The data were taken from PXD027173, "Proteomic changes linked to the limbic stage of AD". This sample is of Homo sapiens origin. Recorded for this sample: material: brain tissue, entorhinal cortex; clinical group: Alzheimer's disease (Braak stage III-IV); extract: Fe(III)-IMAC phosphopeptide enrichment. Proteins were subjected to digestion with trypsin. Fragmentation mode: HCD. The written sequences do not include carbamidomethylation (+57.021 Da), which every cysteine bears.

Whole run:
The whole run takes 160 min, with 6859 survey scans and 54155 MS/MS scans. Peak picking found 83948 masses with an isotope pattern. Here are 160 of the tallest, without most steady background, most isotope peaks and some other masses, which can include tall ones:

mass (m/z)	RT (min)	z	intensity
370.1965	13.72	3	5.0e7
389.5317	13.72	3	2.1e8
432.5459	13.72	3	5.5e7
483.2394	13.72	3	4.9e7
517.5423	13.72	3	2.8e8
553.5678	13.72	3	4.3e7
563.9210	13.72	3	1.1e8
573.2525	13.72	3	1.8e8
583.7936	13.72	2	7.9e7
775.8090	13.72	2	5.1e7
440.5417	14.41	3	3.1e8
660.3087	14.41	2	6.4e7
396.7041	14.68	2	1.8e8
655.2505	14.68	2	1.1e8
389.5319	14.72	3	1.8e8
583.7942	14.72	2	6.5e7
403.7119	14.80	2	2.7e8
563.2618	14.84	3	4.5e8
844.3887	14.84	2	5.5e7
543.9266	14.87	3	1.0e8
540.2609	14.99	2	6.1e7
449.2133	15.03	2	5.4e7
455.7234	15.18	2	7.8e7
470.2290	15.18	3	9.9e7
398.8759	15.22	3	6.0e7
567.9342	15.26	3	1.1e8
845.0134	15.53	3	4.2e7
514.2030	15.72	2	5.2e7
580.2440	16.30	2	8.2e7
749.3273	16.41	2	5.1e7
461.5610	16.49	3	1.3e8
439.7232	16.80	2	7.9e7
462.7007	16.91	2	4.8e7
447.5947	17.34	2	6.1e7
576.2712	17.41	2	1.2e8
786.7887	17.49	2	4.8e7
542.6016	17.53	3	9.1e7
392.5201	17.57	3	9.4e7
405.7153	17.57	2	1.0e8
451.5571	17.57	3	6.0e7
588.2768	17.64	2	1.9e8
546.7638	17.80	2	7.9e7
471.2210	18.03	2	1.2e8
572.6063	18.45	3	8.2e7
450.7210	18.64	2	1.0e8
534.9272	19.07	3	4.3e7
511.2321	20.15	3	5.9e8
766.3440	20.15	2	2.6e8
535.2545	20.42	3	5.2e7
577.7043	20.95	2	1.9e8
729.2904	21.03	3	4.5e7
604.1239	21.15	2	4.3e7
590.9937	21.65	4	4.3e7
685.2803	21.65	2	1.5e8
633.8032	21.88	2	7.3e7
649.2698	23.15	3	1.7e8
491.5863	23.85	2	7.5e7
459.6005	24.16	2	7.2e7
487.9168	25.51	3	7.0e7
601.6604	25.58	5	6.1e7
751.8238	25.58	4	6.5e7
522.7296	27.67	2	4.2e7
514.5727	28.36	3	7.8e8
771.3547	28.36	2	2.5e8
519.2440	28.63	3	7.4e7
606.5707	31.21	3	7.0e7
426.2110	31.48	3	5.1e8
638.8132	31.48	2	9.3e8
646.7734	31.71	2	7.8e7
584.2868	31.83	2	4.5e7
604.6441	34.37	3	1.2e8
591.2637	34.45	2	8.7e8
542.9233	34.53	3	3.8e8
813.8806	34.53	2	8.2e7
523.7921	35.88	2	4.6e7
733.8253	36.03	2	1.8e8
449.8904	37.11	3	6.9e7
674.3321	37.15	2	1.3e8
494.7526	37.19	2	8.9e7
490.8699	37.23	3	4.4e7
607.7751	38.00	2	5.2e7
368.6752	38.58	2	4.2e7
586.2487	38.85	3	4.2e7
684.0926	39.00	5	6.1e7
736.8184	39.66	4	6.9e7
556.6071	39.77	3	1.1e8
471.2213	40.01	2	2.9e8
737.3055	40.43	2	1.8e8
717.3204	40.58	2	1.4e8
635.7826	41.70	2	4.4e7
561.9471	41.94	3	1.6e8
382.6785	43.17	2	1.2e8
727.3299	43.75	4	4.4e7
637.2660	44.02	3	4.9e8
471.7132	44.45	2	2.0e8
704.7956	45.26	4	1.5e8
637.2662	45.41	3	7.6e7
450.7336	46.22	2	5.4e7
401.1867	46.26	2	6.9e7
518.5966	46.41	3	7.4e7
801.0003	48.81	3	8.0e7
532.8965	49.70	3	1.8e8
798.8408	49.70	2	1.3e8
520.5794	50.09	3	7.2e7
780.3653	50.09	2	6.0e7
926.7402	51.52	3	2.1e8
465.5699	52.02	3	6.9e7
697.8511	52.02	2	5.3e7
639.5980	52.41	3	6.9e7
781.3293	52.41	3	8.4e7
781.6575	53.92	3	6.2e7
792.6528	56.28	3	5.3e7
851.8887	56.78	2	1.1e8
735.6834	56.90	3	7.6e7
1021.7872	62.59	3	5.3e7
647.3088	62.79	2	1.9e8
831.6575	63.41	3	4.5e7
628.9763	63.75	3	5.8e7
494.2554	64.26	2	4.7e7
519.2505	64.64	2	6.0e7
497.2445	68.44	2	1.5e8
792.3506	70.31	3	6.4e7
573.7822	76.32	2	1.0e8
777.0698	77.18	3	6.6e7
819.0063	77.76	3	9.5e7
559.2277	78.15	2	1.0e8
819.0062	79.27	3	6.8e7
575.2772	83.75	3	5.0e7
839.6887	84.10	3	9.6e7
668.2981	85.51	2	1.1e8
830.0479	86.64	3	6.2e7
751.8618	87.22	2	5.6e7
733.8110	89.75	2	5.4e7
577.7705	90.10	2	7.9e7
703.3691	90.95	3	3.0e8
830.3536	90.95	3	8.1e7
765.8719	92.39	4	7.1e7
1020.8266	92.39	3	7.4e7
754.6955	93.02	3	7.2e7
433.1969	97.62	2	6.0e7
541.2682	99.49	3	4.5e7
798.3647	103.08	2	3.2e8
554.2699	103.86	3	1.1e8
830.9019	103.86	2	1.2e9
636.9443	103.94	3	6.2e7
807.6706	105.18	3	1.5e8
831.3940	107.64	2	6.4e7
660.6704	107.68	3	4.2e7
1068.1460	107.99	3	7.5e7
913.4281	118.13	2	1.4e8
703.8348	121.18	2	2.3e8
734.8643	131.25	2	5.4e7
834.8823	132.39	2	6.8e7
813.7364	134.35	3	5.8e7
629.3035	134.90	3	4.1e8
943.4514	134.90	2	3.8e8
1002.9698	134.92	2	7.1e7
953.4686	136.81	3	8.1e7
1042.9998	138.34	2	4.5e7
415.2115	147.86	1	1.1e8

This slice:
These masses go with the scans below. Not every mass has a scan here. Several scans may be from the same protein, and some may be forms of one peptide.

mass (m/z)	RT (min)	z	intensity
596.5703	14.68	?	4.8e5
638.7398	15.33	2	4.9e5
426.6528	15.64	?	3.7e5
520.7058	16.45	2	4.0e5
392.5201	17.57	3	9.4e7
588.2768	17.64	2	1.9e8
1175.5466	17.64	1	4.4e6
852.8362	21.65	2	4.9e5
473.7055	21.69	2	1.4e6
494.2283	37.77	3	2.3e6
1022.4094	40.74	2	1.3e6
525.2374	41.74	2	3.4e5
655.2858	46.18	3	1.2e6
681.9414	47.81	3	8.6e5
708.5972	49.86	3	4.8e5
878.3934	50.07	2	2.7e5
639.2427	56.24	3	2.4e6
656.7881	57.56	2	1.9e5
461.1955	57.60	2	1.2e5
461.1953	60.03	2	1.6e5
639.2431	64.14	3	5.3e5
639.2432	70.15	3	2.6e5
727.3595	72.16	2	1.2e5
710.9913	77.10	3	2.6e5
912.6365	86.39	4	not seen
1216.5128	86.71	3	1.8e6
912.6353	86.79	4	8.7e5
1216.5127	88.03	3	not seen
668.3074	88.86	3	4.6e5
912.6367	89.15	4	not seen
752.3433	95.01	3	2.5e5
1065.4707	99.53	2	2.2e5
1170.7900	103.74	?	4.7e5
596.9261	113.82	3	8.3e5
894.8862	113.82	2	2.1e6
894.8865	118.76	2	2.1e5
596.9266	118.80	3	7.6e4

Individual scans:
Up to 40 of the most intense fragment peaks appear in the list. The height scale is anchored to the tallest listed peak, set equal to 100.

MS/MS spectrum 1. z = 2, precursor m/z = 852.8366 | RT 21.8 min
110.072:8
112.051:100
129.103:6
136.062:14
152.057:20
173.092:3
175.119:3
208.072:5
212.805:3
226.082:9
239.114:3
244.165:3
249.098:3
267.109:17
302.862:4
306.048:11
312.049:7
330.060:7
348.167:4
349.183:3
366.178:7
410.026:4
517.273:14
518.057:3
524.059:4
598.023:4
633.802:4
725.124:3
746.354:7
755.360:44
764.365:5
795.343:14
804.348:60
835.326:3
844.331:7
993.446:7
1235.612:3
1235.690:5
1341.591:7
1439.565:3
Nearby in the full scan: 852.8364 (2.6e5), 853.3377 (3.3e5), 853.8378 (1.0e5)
Peptide matches:
#1 HEVS(+79.97)ASTQST(+79.97)PASSR | 0.20
#2 HEVS(+79.97)ASTQS(+79.97)TPASSR | 0.10
#3 HEVS(+79.97)AS(+79.97)TQSTPASSR | 0.10
#4 HEVSASTQS(+79.97)T(+79.97)PASSR | 0.10
#5 other | 0.50
Fragments explained for the leading candidate: 175.12 y1 +R, 349.18 y3 +SS, 517.27 y5 +PA, 267.11 b2 +HE, 366.18 b3 +V, 249.10 b2-H2O, 348.17 b3-H2O, 239.11 a2, 844.33 precursor-NH3^2+, 110.07 immonium H

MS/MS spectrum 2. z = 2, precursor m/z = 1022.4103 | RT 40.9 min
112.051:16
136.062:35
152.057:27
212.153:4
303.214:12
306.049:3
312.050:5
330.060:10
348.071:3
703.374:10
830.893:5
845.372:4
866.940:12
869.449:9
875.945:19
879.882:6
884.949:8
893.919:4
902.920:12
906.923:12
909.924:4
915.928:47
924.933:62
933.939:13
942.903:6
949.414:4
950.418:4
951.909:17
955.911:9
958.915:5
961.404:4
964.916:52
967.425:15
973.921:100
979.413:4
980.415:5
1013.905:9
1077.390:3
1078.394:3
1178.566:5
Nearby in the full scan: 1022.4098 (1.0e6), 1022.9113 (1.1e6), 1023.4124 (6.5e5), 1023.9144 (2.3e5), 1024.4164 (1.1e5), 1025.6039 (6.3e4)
Peptide matches:
#1 T(+79.97)SSKES(+79.97)SPIPS(+79.97)PTSDRK | 0.15
#2 T(+79.97)SSKESS(+79.97)PIPS(+79.97)PTSDRK | 0.10
#3 T(+79.97)SS(+79.97)KESSPIPS(+79.97)PTSDRK | 0.05
#4 TS(+79.97)SKES(+79.97)SPIPS(+79.97)PTSDRK | 0.05
#5 other | 0.65
Fragments explained for the leading candidate: 303.21 y2 +RK, 703.37 y6, 967.43 y8 +PS(+79.97), 1077.39 b9, 869.45 y8-H3PO4, 949.41 y8-H2O, 879.88 y15-NH3^2+, 979.41 b9-H3PO4, 1013.91 precursor-NH3^2+, 950.42 y8-H2O M+1, 980.42 b9-H3PO4 M+1, 1078.39 b9 M+1

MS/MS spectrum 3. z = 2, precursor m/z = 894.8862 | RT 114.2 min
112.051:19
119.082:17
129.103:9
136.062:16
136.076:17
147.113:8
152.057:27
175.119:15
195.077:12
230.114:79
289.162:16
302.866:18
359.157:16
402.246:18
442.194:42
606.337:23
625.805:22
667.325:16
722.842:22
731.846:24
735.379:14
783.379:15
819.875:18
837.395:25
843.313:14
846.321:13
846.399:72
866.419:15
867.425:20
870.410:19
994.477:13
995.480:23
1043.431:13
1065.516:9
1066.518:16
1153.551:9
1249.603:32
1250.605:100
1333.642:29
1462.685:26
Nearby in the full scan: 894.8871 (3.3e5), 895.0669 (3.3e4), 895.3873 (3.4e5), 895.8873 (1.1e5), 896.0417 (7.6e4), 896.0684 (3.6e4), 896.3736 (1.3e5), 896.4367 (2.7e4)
Peptide matches:
#1 TQET(+79.97)PSAQMEGFLNR | 0.99
Peaks accounted for: 175.12 y1 +R, 289.16 y2 +N, 402.25 y3 +L, 606.34 y5 +GF, 735.38 y6 +E, 866.42 y7 +M, 994.48 y8 +Q, 1065.52 y9 +A, 1249.60 y11 +PS, 230.11 b2 +TQ, 359.16 b3 +E, 442.19 b4-H3PO4

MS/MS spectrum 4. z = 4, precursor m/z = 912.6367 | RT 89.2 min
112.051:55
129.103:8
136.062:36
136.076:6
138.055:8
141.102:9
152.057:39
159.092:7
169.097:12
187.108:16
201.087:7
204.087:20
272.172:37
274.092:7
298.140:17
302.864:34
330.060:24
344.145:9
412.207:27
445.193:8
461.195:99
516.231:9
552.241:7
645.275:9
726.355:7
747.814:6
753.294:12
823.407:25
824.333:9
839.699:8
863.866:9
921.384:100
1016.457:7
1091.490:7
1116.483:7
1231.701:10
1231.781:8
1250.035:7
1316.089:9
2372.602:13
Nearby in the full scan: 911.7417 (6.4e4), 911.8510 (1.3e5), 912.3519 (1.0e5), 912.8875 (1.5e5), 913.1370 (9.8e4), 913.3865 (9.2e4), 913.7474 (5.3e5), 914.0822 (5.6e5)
Peptide matches:
#1 VSEEAESQQQWDT(+79.97)SKGEQVSQN(+0.98)GLPAEQGS(+79.97)PR | 0.45
#2 VSEEAESQQQWDTSKGEQVS(+79.97)QNGLPAEQGS(+79.97)PR via the M+1 peak | 0.15
#3 VSEEAESQQQWDTS(+79.97)KGEQVSQNGLPAEQGS(+79.97)PR via the M+1 peak | 0.10
#4 VSEEAESQQQWDT(+79.97)SKGEQVSQNGLPAEQGS(+79.97)PR via the M+1 peak | 0.05
#5 other | 0.25
Fragments explained for the leading candidate: 272.17 y2 +PR, 753.29 y6, 824.33 y7 +A, 921.38 y8 +P, 461.20 y8^2+, 1091.49 y10 +GL, 187.11 b2 +VS, 445.19 b4 +EE, 516.23 b5 +A, 645.28 b6 +E, 1116.48 b10, 726.36 y7-H3PO4, 823.41 y8-H3PO4, 412.21 y8-H3PO4^2+, 1016.46 y9-H2O, 169.10 b2-H2O, 298.14 b3-H2O, 201.09 int EA, 159.09 immonium W

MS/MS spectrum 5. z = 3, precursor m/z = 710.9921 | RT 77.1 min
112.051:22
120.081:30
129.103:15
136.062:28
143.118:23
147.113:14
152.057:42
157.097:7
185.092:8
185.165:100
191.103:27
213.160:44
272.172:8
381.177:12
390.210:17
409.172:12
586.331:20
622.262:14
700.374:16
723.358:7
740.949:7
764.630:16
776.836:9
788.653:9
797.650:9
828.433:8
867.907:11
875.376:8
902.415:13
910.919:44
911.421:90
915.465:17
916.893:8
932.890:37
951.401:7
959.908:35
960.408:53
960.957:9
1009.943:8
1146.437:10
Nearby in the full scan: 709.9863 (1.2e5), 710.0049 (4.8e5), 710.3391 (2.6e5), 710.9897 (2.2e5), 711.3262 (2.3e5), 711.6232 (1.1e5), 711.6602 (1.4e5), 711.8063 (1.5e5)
Peptide matches:
#1 IVSSSDVGHDEYS(+79.97)TQSLVK | 0.30
#2 IVSSSDVGHDEYSTQS(+79.97)LVK | 0.15
#3 IVSSSDVGHDEYST(+79.97)QSLVK | 0.10
#4 other | 0.45
Fragments explained for the leading candidate: 147.11 y1 +K, 959.91 y17^2+, 213.16 b2 +IV, 129.10 y1-H2O, 910.92 y17-H3PO4^2+, 951.40 y17-NH3^2+, 185.17 a2, 911.42 y17-H3PO4^2+ M+1, 960.41 y17^2+ M+1

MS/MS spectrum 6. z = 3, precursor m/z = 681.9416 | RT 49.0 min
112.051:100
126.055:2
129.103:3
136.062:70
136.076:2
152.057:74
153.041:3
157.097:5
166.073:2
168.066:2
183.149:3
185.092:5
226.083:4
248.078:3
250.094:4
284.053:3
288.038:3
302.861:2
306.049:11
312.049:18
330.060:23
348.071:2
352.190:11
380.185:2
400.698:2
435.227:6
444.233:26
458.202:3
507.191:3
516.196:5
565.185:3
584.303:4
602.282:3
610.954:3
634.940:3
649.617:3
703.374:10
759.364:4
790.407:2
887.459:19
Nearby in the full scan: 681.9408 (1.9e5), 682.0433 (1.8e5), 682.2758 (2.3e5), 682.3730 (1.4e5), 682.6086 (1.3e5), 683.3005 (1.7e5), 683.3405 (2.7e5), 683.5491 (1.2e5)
Peptide matches:
#1 TS(+79.97)SKES(+79.97)S(+79.97)PIPSPTSDRK | 0.10
#2 T(+79.97)SSKES(+79.97)S(+79.97)PIPSPTSDRK | 0.10
#3 TSS(+79.97)KES(+79.97)S(+79.97)PIPSPTSDRK | 0.10
#4 T(+79.97)S(+79.97)SKESS(+79.97)PIPSPTSDRK | 0.05
#5 other | 0.65
Fragments explained for the leading candidate: 703.37 y6, 352.19 y6^2+, 790.41 y7 +S, 887.46 y8 +P, 444.23 y8^2+, 129.10 y1-H2O, 435.23 y8-H2O^2+

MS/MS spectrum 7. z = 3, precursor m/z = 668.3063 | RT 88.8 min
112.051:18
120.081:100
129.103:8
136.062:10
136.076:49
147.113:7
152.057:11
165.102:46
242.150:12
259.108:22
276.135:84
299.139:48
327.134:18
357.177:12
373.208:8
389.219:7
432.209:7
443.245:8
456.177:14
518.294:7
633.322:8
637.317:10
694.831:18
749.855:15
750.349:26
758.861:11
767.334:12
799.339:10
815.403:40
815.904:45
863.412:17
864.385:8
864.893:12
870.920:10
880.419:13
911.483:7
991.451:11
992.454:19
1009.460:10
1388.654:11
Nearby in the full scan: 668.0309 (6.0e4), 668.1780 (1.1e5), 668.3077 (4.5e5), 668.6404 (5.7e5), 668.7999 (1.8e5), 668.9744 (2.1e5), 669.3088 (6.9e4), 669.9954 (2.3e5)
Peptide matches:
#1 FQIQDIS(+79.97)VETEDNKEK | 0.99
Peaks accounted for: 147.11 y1 +K, 518.29 y4 +NKE, 633.32 y5 +D, 863.41 y7 +TE, 432.21 y7^2+, 992.45 y8 +E, 276.14 b2 +FQ, 389.22 b3 +I, 864.39 b14^2+, 129.10 y1-H2O, 637.32 y11-H3PO4^2+, 1388.65 y12-H3PO4, 694.83 y12-H3PO4^2+, 758.86 y13-H3PO4^2+, 799.34 y13-NH3^2+, 259.11 b2-NH3, 242.15 int QI, 357.18 int IQD, 120.08 immonium F, 864.89 b14^2+ M+1

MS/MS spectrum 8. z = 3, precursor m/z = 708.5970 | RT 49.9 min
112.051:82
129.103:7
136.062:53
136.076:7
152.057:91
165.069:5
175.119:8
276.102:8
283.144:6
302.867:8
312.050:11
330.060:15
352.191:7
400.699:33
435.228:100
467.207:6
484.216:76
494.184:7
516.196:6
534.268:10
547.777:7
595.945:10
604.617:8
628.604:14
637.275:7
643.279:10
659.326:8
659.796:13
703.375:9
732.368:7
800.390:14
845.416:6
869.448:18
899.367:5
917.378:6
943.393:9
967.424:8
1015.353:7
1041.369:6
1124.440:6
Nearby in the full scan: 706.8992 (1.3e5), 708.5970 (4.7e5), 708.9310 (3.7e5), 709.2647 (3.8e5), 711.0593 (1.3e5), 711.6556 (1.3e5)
Peptide matches:
#1 TS(+79.97)SKES(+79.97)S(+79.97)PIPS(+79.97)PTSDRK | 0.10
#2 T(+79.97)SSKES(+79.97)S(+79.97)PIPS(+79.97)PTSDRK | 0.10
#3 TSS(+79.97)KES(+79.97)S(+79.97)PIPS(+79.97)PTSDRK | 0.10
#4 T(+79.97)S(+79.97)SKESS(+79.97)PIPS(+79.97)PTSDRK | 0.05
#5 other | 0.65
Fragments explained for the leading candidate: 703.38 y6, 352.19 y6^2+, 967.42 y8 +PS(+79.97), 484.22 y8^2+, 129.10 y1-H2O, 869.45 y8-H3PO4, 435.23 y8-H3PO4^2+

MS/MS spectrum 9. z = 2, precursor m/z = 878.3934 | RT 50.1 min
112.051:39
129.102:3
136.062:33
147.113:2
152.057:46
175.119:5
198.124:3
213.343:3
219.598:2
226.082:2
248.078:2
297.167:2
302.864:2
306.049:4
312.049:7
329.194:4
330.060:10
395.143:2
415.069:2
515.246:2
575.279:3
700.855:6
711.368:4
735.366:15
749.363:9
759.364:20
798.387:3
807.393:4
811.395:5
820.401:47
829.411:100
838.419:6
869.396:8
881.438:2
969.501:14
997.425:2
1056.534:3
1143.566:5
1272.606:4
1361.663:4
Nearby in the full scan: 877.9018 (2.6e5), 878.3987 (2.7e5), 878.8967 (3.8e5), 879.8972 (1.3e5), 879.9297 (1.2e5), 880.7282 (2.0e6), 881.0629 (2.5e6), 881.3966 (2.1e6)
Peptide matches:
#1 TSS(+79.97)KESSPIPSPTSDR | 0.85
#2 T(+79.97)SSKESSPIPSPTSDR | 0.10
Fragments explained for the leading candidate: 175.12 y1 +R, 575.28 y5, 759.36 y7 +PS, 969.50 y9 +PI, 1056.53 y10 +S, 1143.57 y11 +S, 1272.61 y12 +E, 700.86 y13^2+ +K, 997.43 b9, 735.37 y14-H3PO4^2+, 515.25 b5-H3PO4, 829.41 precursor-H3PO4^2+, 869.40 precursor-H2O^2+

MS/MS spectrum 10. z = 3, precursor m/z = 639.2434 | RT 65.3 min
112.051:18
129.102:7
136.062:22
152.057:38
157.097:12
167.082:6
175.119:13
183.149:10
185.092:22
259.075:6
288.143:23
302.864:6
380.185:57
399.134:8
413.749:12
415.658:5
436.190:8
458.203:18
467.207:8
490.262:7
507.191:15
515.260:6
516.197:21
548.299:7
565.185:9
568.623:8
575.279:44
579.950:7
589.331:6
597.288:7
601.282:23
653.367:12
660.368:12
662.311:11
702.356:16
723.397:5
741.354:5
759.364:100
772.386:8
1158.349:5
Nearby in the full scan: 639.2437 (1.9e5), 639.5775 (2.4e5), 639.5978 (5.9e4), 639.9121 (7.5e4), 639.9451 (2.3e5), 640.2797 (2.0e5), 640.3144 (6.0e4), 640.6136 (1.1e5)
Peptide matches:
#1 TS(+79.97)SKES(+79.97)S(+79.97)PIPSPTSDR | 0.20
#2 TSS(+79.97)KES(+79.97)S(+79.97)PIPSPTSDR | 0.15
#3 TS(+79.97)S(+79.97)KESS(+79.97)PIPSPTSDR | 0.15
#4 T(+79.97)SSKES(+79.97)S(+79.97)PIPSPTSDR | 0.10
#5 other | 0.40
Fragments explained for the leading candidate: 175.12 y1 +R, 575.28 y5, 288.14 y5^2+, 662.31 y6 +S, 759.36 y7 +P, 380.19 y7^2+, 741.35 y7-H2O

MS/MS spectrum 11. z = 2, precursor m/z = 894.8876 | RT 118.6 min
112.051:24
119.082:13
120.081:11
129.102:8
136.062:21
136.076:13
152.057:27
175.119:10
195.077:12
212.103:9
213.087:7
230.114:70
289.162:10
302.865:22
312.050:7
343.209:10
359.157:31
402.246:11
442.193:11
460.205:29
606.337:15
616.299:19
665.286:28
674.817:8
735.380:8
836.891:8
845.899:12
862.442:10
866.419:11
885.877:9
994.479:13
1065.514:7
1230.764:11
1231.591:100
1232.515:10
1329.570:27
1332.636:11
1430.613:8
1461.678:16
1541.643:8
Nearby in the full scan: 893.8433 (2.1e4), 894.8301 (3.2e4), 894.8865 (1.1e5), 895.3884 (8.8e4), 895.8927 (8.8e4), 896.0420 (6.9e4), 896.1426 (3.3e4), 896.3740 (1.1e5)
The same precursor as scan 3, but 4 min later. A modification may sit on another residue here, which would move the fragments between the two sites. The peaks in common include that scan's y1, y2, y3, y5, y6, y7, y8 and y9.
Peptide matches:
#1 TQETPS(+79.97)AQMEGFLNR | 0.99
Peaks accounted for: 175.12 y1 +R, 289.16 y2 +N, 402.25 y3 +L, 606.34 y5 +GF, 735.38 y6 +E, 866.42 y7 +M, 994.48 y8 +Q, 1065.51 y9 +A, 1232.52 y10 +S(+79.97), 1329.57 y11 +P, 665.29 y11^2+, 1430.61 y12 +T, 230.11 b2 +TQ, 359.16 b3 +E, 460.21 b4 +T, 1231.59 y11-H3PO4, 616.30 y11-H3PO4^2+, 1332.64 y12-H3PO4, 1461.68 y13-H3PO4, 1541.64 y13-H2O, 212.10 b2-H2O, 213.09 b2-NH3, 442.19 b4-H2O, 845.90 precursor-H3PO4^2+, 885.88 precursor-H2O^2+, 120.08 immonium F

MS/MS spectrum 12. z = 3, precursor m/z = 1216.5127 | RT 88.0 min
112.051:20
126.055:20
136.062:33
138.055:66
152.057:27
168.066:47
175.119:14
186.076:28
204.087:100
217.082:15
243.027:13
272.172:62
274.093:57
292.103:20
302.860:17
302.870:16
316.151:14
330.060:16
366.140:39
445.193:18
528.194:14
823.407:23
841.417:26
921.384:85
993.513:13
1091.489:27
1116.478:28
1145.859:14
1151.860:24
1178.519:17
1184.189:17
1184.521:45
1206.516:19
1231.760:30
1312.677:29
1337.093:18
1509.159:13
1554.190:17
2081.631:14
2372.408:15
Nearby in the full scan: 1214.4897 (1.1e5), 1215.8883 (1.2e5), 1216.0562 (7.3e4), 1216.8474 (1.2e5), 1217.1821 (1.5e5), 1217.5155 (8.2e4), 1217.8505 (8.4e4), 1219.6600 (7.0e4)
Peptide matches:
#1 VSEEAESQQQWDTS(+79.97)KGEQVSQN(+0.98)GLPAEQGS(+79.97)PR | 0.90
Peaks accounted for: 175.12 y1 +R, 272.17 y2 +P, 921.38 y8, 1091.49 y10 +GL, 1206.52 y11 +N(+0.98), 316.15 b3 +VSE, 445.19 b4 +E, 1116.48 b10, 823.41 y8-H3PO4, 993.51 y10-H3PO4

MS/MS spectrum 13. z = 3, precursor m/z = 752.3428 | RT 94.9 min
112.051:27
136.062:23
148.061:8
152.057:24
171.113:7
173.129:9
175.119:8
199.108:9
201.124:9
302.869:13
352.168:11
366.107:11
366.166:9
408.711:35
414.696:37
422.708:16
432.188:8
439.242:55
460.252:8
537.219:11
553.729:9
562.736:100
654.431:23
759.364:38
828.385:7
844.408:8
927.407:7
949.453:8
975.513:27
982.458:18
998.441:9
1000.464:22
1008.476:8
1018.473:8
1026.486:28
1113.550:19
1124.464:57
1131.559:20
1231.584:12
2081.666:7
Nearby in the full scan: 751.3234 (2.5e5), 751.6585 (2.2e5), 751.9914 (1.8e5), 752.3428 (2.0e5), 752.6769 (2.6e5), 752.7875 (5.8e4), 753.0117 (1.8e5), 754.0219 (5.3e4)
Peptide matches:
#1 RAQT(+79.97)PPISSLPTS(+79.97)PSDEVGR | 0.90
Peaks accounted for: 175.12 y1 +R, 460.25 y4 +EVG, 759.36 y7 +PSD, 1124.46 y10 +PTS(+79.97), 562.74 y10^2+, 537.22 b4, 366.17 b6^2+ +PP, 844.41 b7 +I, 422.71 b7^2+, 1018.47 b9 +SS, 1131.56 b10 +L, 828.39 y8-H3PO4, 414.70 y8-H3PO4^2+, 1026.49 y10-H3PO4, 553.73 y10-H2O^2+, 439.24 b4-H3PO4, 1000.46 b9-H2O, 1113.55 b10-H2O, 171.11 int PT-CO, 173.13 int IS-CO, 199.11 int PT, 201.12 int IS, 366.11 int PTS(+79.97)

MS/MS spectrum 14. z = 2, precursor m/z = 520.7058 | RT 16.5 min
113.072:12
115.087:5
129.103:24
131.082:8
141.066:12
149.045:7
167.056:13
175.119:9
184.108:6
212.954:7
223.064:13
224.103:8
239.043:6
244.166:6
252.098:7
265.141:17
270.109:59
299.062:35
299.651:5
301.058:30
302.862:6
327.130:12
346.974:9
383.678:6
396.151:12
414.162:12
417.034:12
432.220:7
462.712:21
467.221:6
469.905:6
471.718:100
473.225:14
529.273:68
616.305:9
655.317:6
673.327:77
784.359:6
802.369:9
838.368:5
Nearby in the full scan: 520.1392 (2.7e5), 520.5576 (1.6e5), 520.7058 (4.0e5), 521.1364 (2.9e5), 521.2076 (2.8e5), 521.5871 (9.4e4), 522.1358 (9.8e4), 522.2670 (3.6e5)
Peptide matches:
#1 S(+79.97)AEGSPGAER | 0.99
Peaks accounted for: 175.12 y1 +R, 432.22 y4 +GAE, 529.27 y5 +P, 265.14 y5^2+, 616.31 y6 +S, 673.33 y7 +G, 802.37 y8 +E, 239.04 b2 +S(+79.97)A, 299.65 y6-H2O^2+, 655.32 y7-H2O, 784.36 y8-H2O, 141.07 b2-H3PO4, 270.11 b3-H3PO4, 327.13 b4-H3PO4, 414.16 b5-H3PO4, 471.72 precursor-H3PO4^2+

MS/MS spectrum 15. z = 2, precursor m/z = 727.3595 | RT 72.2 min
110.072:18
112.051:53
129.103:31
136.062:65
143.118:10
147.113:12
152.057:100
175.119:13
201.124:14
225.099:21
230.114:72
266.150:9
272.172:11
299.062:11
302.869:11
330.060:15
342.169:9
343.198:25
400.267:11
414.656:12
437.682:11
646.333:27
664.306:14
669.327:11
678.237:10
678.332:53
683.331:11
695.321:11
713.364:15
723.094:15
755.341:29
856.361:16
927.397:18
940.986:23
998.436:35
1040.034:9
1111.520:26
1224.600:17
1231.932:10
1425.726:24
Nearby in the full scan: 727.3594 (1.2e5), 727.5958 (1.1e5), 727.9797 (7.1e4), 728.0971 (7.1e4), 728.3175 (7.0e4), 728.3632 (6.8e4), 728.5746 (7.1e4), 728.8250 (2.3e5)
Peptide matches:
#1 TQILAASY(+79.97)ELHK | 0.99
Peaks accounted for: 147.11 y1 +K, 856.36 y6, 927.40 y7 +A, 998.44 y8 +A, 1111.52 y9 +L, 1224.60 y10 +I, 230.11 b2 +TQ, 343.20 b3 +I, 129.10 y1-H2O, 110.07 immonium H

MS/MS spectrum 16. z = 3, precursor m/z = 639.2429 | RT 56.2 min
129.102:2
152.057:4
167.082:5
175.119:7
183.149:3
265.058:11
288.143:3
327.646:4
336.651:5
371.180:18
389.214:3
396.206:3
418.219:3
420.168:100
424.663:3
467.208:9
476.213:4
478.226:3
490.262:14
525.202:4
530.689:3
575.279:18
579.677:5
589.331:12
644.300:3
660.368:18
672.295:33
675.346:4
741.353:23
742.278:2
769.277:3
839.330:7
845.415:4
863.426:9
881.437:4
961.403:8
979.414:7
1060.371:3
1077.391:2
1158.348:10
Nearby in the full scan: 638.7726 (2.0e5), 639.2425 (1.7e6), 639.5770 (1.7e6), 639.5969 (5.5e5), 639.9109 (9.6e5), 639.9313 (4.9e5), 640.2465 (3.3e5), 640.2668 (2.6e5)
Peptide matches:
#1 TSSKES(+79.97)S(+79.97)PIPS(+79.97)PTSDR | 0.20
#2 TS(+79.97)SKESS(+79.97)PIPS(+79.97)PTSDR | 0.15
#3 TSS(+79.97)KESS(+79.97)PIPS(+79.97)PTSDR | 0.15
#4 T(+79.97)SSKESS(+79.97)PIPS(+79.97)PTSDR | 0.15
#5 other | 0.35
Fragments explained for the leading candidate: 175.12 y1 +R, 478.23 y4 +TSD, 575.28 y5 +P, 288.14 y5^2+, 742.28 y6 +S(+79.97), 839.33 y7 +P, 420.17 y7^2+, 1077.39 b9, 644.30 y6-H3PO4, 741.35 y7-H3PO4, 371.18 y7-H3PO4^2+, 769.28 b7-H3PO4, 979.41 b9-H3PO4, 1060.37 b9-NH3, 530.69 b9-NH3^2+, 265.06 int S(+79.97)P

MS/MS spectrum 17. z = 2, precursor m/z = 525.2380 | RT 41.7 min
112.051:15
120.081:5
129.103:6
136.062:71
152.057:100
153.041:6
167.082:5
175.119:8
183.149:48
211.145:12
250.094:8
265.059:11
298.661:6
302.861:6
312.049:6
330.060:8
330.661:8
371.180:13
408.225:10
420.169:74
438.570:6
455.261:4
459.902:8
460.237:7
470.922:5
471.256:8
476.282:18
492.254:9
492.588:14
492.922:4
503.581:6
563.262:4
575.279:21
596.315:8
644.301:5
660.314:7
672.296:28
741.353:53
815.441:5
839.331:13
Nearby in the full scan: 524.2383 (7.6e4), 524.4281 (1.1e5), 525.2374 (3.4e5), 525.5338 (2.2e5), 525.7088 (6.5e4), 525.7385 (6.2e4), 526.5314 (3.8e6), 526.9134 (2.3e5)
Peptide matches:
#1 PIPS(+79.97)PTSDR | 0.99
Peaks accounted for: 175.12 y1 +R, 575.28 y5, 839.33 y7 +PS(+79.97), 420.17 y7^2+, 211.15 b2 +PI, 644.30 y6-H3PO4, 741.35 y7-H3PO4, 371.18 y7-H3PO4^2+, 183.15 a2

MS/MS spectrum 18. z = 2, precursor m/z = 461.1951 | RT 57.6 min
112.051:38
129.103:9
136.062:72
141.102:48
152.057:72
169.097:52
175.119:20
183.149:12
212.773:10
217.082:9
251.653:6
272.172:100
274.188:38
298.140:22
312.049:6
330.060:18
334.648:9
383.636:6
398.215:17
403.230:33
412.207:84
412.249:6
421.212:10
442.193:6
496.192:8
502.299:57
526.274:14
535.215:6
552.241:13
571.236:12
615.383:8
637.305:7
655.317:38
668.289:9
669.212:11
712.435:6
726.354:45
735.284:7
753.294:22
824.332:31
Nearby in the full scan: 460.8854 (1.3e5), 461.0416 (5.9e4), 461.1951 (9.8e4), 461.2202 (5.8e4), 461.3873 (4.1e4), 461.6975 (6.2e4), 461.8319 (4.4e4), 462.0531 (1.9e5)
Peptide matches:
#1 PAEQGS(+79.97)PR | 0.99
Peaks accounted for: 175.12 y1 +R, 272.17 y2 +P, 496.19 y4 +GS(+79.97), 753.29 y6 +EQ, 824.33 y7 +A, 169.10 b2 +PA, 298.14 b3 +E, 398.22 y4-H3PO4, 526.27 y5-H3PO4, 655.32 y6-H3PO4, 735.28 y6-H2O, 726.35 y7-H3PO4, 552.24 b6-H3PO4, 141.10 a2, 412.21 precursor-H3PO4^2+

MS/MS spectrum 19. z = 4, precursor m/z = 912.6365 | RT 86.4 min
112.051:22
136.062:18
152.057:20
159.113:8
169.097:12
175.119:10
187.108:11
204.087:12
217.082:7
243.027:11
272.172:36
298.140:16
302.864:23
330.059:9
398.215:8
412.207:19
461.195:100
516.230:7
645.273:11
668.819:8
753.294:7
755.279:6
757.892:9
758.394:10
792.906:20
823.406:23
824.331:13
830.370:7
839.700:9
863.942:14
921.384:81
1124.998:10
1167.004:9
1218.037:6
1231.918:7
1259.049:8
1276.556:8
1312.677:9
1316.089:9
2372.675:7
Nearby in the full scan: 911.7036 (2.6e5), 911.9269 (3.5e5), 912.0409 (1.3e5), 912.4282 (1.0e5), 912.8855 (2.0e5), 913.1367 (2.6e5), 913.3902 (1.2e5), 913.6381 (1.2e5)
Same neutral mass as scan 12, at another charge, but 2 min earlier. A modification may sit on another residue here, which would move the fragments between the two sites. The peaks in common include that scan's y1, y2 and y8.
Peptide matches:
#1 VSEEAESQQQWDTSKGEQVS(+79.97)QN(+0.98)GLPAEQGS(+79.97)PR | 0.55
#2 other | 0.45
Peaks accounted for: 175.12 y1 +R, 272.17 y2 +P, 753.29 y6, 824.33 y7 +A, 921.38 y8 +P, 461.20 y8^2+, 187.11 b2 +VS, 516.23 b5 +EEA, 645.27 b6 +E, 398.22 y4-H3PO4, 823.41 y8-H3PO4, 412.21 y8-H3PO4^2+, 169.10 b2-H2O, 298.14 b3-H2O, 159.11 a2, 217.08 int SE

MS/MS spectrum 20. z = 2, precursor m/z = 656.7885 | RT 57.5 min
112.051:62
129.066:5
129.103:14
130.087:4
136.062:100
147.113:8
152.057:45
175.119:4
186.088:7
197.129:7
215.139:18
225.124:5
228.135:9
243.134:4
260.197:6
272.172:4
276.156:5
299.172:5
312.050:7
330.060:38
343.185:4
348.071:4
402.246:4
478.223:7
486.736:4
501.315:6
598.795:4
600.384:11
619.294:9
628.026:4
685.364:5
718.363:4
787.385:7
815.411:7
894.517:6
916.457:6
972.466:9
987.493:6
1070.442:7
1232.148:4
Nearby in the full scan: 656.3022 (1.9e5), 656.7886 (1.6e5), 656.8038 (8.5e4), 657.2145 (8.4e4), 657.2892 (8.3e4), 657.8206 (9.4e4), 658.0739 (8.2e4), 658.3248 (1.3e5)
Peptide matches:
#1 EIGQS(+79.97)VDEVEK | 0.99
Peaks accounted for: 147.11 y1 +K, 276.16 y2 +E, 619.29 y5 +DEV, 718.36 y6 +V, 1070.44 y9 +GQS(+79.97), 243.13 b2 +EI, 129.10 y1-H2O, 130.09 y1-NH3, 787.39 y7-H3PO4, 972.47 y9-H3PO4, 486.74 y9-H3PO4^2+, 225.12 b2-H2O, 215.14 a2

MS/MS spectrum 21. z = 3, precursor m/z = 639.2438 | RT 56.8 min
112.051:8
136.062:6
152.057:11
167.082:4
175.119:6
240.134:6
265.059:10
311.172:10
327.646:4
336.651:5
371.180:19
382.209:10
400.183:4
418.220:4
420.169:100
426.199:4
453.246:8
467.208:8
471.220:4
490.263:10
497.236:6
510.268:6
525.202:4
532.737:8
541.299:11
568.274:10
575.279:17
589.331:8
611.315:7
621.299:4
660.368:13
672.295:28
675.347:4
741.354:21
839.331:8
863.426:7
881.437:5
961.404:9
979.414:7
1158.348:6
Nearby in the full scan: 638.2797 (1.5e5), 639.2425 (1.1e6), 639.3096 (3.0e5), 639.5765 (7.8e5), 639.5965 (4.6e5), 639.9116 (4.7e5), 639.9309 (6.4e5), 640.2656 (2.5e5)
Peptide matches:
#1 TS(+79.97)SKESS(+79.97)PIPS(+79.97)PTSDR | 0.15
#2 TSSKES(+79.97)S(+79.97)PIPS(+79.97)PTSDR | 0.15
#3 TSS(+79.97)KESS(+79.97)PIPS(+79.97)PTSDR | 0.10
#4 T(+79.97)SSKESS(+79.97)PIPS(+79.97)PTSDR | 0.05
#5 other | 0.55
Fragments explained for the leading candidate: 175.12 y1 +R, 575.28 y5, 839.33 y7 +PS(+79.97), 420.17 y7^2+, 741.35 y7-H3PO4, 371.18 y7-H3PO4^2+, 979.41 b9-H3PO4, 265.06 int S(+79.97)P

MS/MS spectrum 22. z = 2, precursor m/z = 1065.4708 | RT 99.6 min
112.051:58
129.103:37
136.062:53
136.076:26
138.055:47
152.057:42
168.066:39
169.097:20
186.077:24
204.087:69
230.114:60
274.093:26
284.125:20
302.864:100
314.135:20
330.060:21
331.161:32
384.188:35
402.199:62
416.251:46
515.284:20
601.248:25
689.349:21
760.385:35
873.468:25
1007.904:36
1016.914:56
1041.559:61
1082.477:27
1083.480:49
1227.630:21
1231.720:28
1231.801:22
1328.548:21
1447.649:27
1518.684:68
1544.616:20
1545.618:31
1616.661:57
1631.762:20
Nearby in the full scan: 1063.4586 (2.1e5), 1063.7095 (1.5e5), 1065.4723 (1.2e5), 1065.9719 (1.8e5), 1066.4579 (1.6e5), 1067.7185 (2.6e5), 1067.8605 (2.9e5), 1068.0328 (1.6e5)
Peptide matches:
#1 TQTAIASEDMPNTLT(+79.97)EAEK | 0.75
#2 TQTAIASEDMPNT(+79.97)LTEAEK | 0.10
Fragments explained for the leading candidate: 1082.48 y9, 1328.55 y11 +DM, 1544.62 y13 +SE, 230.11 b2 +TQ, 331.16 b3 +T, 402.20 b4 +A, 515.28 b5 +I, 129.10 y1-H2O, 314.14 b3-NH3, 384.19 b4-H2O, 1545.62 y13 M+1

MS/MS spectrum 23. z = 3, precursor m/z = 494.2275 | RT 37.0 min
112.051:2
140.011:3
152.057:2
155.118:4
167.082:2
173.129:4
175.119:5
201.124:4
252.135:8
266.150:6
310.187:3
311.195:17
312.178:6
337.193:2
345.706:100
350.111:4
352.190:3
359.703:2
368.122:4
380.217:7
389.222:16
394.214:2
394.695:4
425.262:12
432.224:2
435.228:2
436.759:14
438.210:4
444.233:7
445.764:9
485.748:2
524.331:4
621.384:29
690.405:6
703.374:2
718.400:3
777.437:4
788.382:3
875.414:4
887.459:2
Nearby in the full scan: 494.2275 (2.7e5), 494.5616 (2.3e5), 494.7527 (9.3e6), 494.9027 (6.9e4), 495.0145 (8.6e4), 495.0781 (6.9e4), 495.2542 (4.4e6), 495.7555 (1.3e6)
Peptide matches:
#1 ESS(+79.97)PIPSPTSDRK | 0.50
#2 ES(+79.97)SPIPSPTSDRK | 0.10
#3 other | 0.40
Fragments explained for the leading candidate: 703.37 y6, 352.19 y6^2+, 887.46 y8 +PS, 444.23 y8^2+, 435.23 y8-H2O^2+

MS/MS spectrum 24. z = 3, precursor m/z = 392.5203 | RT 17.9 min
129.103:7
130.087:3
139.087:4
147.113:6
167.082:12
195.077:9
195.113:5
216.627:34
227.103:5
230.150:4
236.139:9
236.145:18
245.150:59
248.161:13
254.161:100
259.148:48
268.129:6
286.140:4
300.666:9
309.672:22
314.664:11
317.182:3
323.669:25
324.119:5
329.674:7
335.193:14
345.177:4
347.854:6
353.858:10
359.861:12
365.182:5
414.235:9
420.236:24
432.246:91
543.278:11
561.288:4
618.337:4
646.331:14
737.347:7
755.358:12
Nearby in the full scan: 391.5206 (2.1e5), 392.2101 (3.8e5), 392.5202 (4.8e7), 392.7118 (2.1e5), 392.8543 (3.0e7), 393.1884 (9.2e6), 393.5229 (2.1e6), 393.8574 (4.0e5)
Peptide matches:
#1 RPPS(+79.97)PEPSTK | 0.99
Peaks accounted for: 147.11 y1 +K, 248.16 y2 +T, 335.19 y3 +S, 432.25 y4 +P, 216.63 y4^2+, 561.29 y5 +E, 329.67 y6^2+ +P, 254.16 b2 +RP, 129.10 y1-H2O, 130.09 y1-NH3, 230.15 y2-H2O, 317.18 y3-H2O, 414.24 y4-H2O, 543.28 y5-H2O, 420.24 b4-H3PO4, 259.15 b5-H3PO4^2+, 646.33 b6-H3PO4, 323.67 b6-H3PO4^2+, 359.86 precursor-H3PO4^3+, 195.11 int PP, 227.10 int PE, 268.13 int PST-H2O, 286.14 int PST

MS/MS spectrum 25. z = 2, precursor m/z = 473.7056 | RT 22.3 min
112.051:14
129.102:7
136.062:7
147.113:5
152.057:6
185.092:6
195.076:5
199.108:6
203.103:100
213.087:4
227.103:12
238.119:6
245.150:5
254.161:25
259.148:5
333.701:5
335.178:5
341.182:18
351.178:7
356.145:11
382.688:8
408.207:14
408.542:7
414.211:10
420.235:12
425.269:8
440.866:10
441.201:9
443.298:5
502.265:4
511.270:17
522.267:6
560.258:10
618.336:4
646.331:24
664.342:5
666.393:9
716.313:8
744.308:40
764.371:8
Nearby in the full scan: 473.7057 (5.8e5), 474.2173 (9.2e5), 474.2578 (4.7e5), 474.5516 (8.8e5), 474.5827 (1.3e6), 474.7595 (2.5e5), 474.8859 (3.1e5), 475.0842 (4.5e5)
Peptide matches:
#1 RPPS(+79.97)PEPS | 0.99
Peaks accounted for: 203.10 y2 +PS, 254.16 b2 +RP, 744.31 b6, 185.09 y2-H2O, 420.24 b4-H3PO4, 259.15 b5-H3PO4^2+, 646.33 b6-H3PO4, 716.31 a6, 199.11 int PE-CO, 227.10 int PE

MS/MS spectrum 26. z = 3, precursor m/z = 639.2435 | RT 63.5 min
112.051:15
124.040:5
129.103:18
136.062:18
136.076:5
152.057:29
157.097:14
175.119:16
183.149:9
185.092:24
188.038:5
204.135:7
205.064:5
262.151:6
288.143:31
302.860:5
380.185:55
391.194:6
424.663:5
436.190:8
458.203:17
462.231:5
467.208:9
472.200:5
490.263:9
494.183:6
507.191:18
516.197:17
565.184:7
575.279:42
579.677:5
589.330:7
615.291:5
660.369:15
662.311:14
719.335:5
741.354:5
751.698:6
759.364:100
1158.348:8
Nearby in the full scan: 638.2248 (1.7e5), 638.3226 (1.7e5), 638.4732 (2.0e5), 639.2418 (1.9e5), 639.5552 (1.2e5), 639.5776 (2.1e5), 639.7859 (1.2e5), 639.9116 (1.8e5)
Peptide matches:
#1 TS(+79.97)SKES(+79.97)S(+79.97)PIPSPTSDR | 0.20
#2 TSS(+79.97)KES(+79.97)S(+79.97)PIPSPTSDR | 0.15
#3 TS(+79.97)S(+79.97)KESS(+79.97)PIPSPTSDR | 0.15
#4 T(+79.97)SSKES(+79.97)S(+79.97)PIPSPTSDR | 0.10
#5 other | 0.40
Fragments explained for the leading candidate: 175.12 y1 +R, 575.28 y5, 288.14 y5^2+, 662.31 y6 +S, 759.36 y7 +P, 380.19 y7^2+, 741.35 y7-H2O, 157.10 int PS-CO, 185.09 int PS

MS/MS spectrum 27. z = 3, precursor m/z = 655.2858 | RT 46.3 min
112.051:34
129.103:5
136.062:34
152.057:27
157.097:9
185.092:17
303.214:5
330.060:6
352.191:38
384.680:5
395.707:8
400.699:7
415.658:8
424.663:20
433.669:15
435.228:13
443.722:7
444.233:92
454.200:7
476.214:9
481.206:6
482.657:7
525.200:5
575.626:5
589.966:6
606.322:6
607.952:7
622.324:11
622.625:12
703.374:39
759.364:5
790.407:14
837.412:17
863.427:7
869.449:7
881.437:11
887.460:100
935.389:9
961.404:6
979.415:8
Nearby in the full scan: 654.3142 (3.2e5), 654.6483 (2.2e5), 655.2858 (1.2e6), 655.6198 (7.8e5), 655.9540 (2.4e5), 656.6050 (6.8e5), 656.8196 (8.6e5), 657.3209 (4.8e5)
Peptide matches:
#1 T(+79.97)SSKESS(+79.97)PIPSPTSDRK | 0.15
#2 TS(+79.97)SKESS(+79.97)PIPSPTSDRK | 0.15
#3 TSS(+79.97)KESS(+79.97)PIPSPTSDRK | 0.10
#4 TSSKES(+79.97)S(+79.97)PIPSPTSDRK | 0.10
#5 other | 0.50
Fragments explained for the leading candidate: 303.21 y2 +RK, 606.32 y5 +TSD, 703.37 y6 +P, 352.19 y6^2+, 790.41 y7 +S, 395.71 y7^2+, 887.46 y8 +P, 444.23 y8^2+, 482.66 b8^2+, 129.10 y1-H2O, 869.45 y8-H2O, 435.23 y8-H2O^2+, 433.67 b8-H3PO4^2+, 979.42 b9-H3PO4, 622.63 precursor-H3PO4^3+, 157.10 int PS-CO, 185.09 int PS

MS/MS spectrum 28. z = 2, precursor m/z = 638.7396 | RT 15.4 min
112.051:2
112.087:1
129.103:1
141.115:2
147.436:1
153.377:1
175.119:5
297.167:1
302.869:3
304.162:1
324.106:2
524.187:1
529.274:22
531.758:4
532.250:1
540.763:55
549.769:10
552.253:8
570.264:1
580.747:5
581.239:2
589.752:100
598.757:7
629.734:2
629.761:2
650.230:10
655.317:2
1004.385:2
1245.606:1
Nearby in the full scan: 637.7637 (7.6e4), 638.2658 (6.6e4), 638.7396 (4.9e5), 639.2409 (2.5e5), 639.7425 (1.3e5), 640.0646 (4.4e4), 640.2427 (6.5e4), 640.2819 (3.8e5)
Peptide matches:
#1 RS(+79.97)AEGS(+79.97)PGAER | 0.99
Peaks accounted for: 175.12 y1 +R, 304.16 y2 +E, 529.27 y5 +PGA, 324.11 b2 +RS(+79.97), 524.19 b4 +AE, 655.32 y7-H3PO4, 297.17 b3-H3PO4, 650.23 b6-H3PO4, 1004.39 b10-H3PO4, 589.75 precursor-H3PO4^2+, 629.73 precursor-H2O^2+, 112.09 immonium R-NH3

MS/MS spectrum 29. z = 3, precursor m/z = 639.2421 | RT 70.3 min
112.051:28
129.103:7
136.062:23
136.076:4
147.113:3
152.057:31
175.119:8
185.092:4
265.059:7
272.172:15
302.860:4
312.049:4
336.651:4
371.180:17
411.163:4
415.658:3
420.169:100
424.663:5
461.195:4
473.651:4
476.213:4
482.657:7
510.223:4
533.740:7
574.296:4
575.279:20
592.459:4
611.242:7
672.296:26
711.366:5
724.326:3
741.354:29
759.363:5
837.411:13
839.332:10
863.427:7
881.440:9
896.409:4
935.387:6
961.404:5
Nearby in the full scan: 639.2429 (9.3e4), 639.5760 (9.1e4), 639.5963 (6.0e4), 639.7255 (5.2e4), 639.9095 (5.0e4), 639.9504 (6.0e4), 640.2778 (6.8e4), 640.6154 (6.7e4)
Peptide matches:
#1 TSSKES(+79.97)S(+79.97)PIPS(+79.97)PTSDR | 0.20
#2 TS(+79.97)SKESS(+79.97)PIPS(+79.97)PTSDR | 0.15
#3 TSS(+79.97)KESS(+79.97)PIPS(+79.97)PTSDR | 0.15
#4 T(+79.97)SSKESS(+79.97)PIPS(+79.97)PTSDR | 0.10
#5 other | 0.40
Fragments explained for the leading candidate: 175.12 y1 +R, 575.28 y5, 839.33 y7 +PS(+79.97), 420.17 y7^2+, 482.66 b8^2+, 461.20 y4-NH3, 741.35 y7-H3PO4, 371.18 y7-H3PO4^2+, 411.16 y7-H2O^2+, 935.39 y8-NH3, 473.65 b8-H2O^2+, 265.06 int S(+79.97)P

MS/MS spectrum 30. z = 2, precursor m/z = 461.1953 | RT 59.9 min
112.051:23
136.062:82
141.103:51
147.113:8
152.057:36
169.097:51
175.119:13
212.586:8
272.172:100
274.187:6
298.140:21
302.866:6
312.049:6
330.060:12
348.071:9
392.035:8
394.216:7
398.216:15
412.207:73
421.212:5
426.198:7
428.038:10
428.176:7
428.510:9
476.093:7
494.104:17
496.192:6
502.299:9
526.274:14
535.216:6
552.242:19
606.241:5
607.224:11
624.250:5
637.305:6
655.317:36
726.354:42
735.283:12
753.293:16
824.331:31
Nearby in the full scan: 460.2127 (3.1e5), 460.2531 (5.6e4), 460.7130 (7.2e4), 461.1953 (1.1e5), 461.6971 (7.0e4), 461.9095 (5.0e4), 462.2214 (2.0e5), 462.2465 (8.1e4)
The same precursor as scan 18, but 2 min later. The peaks in common include that scan's b2, b3, y1, y2, y4, y6 and y7.
Peptide matches:
#1 PAEQGS(+79.97)PR | 0.99
Peaks accounted for: 175.12 y1 +R, 272.17 y2 +P, 496.19 y4 +GS(+79.97), 624.25 y5 +Q, 753.29 y6 +E, 824.33 y7 +A, 169.10 b2 +PA, 298.14 b3 +E, 426.20 b4 +Q, 398.22 y4-H3PO4, 526.27 y5-H3PO4, 606.24 y5-H2O, 607.22 y5-NH3, 655.32 y6-H3PO4, 735.28 y6-H2O, 726.35 y7-H3PO4, 552.24 b6-H3PO4, 141.10 a2, 412.21 precursor-H3PO4^2+

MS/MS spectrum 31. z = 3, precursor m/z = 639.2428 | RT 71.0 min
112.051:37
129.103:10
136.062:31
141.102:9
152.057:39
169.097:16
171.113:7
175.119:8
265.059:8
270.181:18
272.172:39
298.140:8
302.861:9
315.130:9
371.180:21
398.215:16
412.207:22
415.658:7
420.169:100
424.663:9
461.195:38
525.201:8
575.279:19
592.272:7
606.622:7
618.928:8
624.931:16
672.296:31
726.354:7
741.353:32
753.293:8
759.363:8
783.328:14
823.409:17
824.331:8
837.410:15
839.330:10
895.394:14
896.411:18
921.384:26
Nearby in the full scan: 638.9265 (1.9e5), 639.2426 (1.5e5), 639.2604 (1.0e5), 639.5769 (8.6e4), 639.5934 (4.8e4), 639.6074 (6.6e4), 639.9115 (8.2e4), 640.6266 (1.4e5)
Peptide matches:
#1 TS(+79.97)SKESS(+79.97)PIPS(+79.97)PTSDR | 0.25
#2 T(+79.97)SSKESS(+79.97)PIPS(+79.97)PTSDR | 0.15
#3 TSS(+79.97)KESS(+79.97)PIPS(+79.97)PTSDR | 0.10
#4 TSSKES(+79.97)S(+79.97)PIPS(+79.97)PTSDR | 0.10
#5 other | 0.40
Fragments explained for the leading candidate: 175.12 y1 +R, 575.28 y5, 839.33 y7 +PS(+79.97), 420.17 y7^2+, 824.33 y14^2+, 461.20 y4-NH3, 741.35 y7-H3PO4, 371.18 y7-H3PO4^2+

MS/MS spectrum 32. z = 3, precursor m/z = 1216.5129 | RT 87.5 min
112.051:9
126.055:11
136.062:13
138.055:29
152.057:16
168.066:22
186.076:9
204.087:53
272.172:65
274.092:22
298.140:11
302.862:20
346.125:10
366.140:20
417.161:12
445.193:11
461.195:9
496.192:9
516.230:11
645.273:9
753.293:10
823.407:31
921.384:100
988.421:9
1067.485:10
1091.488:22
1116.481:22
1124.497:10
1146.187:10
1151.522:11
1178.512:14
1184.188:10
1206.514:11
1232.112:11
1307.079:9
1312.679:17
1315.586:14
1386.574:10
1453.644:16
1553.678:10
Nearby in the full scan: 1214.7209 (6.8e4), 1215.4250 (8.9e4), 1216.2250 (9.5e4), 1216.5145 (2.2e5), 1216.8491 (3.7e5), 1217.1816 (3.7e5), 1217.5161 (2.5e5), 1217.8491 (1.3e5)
Same precursor as scan 12. Shared peaks include scan 12's b4, b10, y2, y8, y10 and y11.
Peptide matches:
#1 VSEEAESQQQWDTS(+79.97)KGEQVSQN(+0.98)GLPAEQGS(+79.97)PR | 0.90
Peaks accounted for: 272.17 y2 +PR, 496.19 y4 +GS(+79.97), 753.29 y6 +EQ, 921.38 y8 +PA, 461.20 y8^2+, 1091.49 y10 +GL, 1206.51 y11 +N(+0.98), 445.19 b4, 516.23 b5 +A, 645.27 b6 +E, 988.42 b9 +SQQ, 1116.48 b10 +Q, 823.41 y8-H3PO4, 1124.50 y21-H3PO4^2+, 298.14 b3-H2O, 346.13 int SEE, 417.16 int SEEA

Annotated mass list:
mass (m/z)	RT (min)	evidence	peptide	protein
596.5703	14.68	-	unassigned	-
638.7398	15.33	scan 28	RS(+79.97)AEGS(+79.97)PGAER	AKAP5
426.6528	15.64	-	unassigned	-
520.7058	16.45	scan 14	S(+79.97)AEGSPGAER	AKAP5
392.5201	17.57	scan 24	RPPS(+79.97)PEPSTK	SPTBN1
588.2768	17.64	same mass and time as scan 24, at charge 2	RPPS(+79.97)PEPSTK	SPTBN1
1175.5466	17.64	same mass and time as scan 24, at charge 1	RPPS(+79.97)PEPSTK	SPTBN1
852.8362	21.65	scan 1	HEVS(+79.97)ASTQST(+79.97)PASSR (only a guess)	SPTBN1, if the peptide is right
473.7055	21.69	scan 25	RPPS(+79.97)PEPS	SPTBN1
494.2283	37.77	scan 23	ESS(+79.97)PIPSPTSDRK (only a guess)	SPTBN1, if the peptide is right
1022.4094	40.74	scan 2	T(+79.97)SSKES(+79.97)SPIPS(+79.97)PTSDRK (only a guess)	SPTBN1, if the peptide is right
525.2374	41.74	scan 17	PIPS(+79.97)PTSDR	SPTBN1
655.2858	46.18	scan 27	T(+79.97)SSKESS(+79.97)PIPSPTSDRK (only a guess)	SPTBN1, if the peptide is right
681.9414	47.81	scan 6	TS(+79.97)SKES(+79.97)S(+79.97)PIPSPTSDRK (only a guess)	SPTBN1, if the peptide is right
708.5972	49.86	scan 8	TS(+79.97)SKES(+79.97)S(+79.97)PIPS(+79.97)PTSDRK (only a guess)	SPTBN1, if the peptide is right
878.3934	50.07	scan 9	TSS(+79.97)KESSPIPSPTSDR (site uncertain)	SPTBN1
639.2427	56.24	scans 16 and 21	TSSKES(+79.97)S(+79.97)PIPS(+79.97)PTSDR (only a guess)	SPTBN1, if the peptide is right
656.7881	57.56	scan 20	EIGQS(+79.97)VDEVEK	SPTBN1
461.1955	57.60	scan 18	PAEQGS(+79.97)PR	SPTBN1
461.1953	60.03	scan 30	PAEQGS(+79.97)PR	SPTBN1
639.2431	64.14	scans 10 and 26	TS(+79.97)SKES(+79.97)S(+79.97)PIPSPTSDR (only a guess)	SPTBN1, if the peptide is right
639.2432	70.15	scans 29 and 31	TS(+79.97)SKESS(+79.97)PIPS(+79.97)PTSDR (only a guess)	SPTBN1, if the peptide is right
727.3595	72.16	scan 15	TQILAASY(+79.97)ELHK	SPTBN1
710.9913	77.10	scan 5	IVSSSDVGHDEYS(+79.97)TQSLVK (only a guess)	SPTBN1, if the peptide is right
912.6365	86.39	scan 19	VSEEAESQQQWDTSKGEQVS(+79.97)QN(+0.98)GLPAEQGS(+79.97)PR (uncertain)	SPTBN1, if the peptide is right
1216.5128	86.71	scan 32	VSEEAESQQQWDTS(+79.97)KGEQVSQN(+0.98)GLPAEQGS(+79.97)PR	SPTBN1
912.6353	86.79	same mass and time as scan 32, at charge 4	VSEEAESQQQWDTS(+79.97)KGEQVSQN(+0.98)GLPAEQGS(+79.97)PR	SPTBN1
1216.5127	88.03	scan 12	VSEEAESQQQWDTS(+79.97)KGEQVSQN(+0.98)GLPAEQGS(+79.97)PR	SPTBN1
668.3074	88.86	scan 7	FQIQDIS(+79.97)VETEDNKEK	SPTBN1 (or a close relative)
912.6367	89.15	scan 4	VSEEAESQQQWDT(+79.97)SKGEQVSQN(+0.98)GLPAEQGS(+79.97)PR (only a guess)	SPTBN1, if the peptide is right
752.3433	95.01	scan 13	RAQT(+79.97)PPISSLPTS(+79.97)PSDEVGR	HERC1
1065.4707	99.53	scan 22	TQTAIASEDMPNTLT(+79.97)EAEK (site uncertain)	SPTBN1
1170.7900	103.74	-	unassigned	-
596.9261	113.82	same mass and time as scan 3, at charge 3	TQET(+79.97)PSAQMEGFLNR	SPTBN1
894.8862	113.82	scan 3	TQET(+79.97)PSAQMEGFLNR	SPTBN1
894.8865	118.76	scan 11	TQETPS(+79.97)AQMEGFLNR	SPTBN1
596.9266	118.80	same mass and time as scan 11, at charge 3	TQETPS(+79.97)AQMEGFLNR	SPTBN1

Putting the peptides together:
- Scans 3, 7, 9, 11, 12, 15, 17, 18, 20, 22, 24, 25, 30 and 32: 11 peptides of Spectrin beta chain, non-erythrocytic 1 (SPTBN1, Q01082). These scans cover residues 157-172, 1081-1099, 1798-1809, 2044-2054, 2099-2140, 2159-2174 and 2192-2206 of its 2364 residues. 1 of the peptides could also come from a close relative. Scans 1, 2, 4, 5, 6, 8, 10, 16, 19, 21, 23, 26, 27, 29 and 31 may belong here too.
- Scans 14 and 28: 2 peptides of A-kinase anchor protein 5 (AKAP5, P24588). These scans cover residues 17-27 of its 427 residues.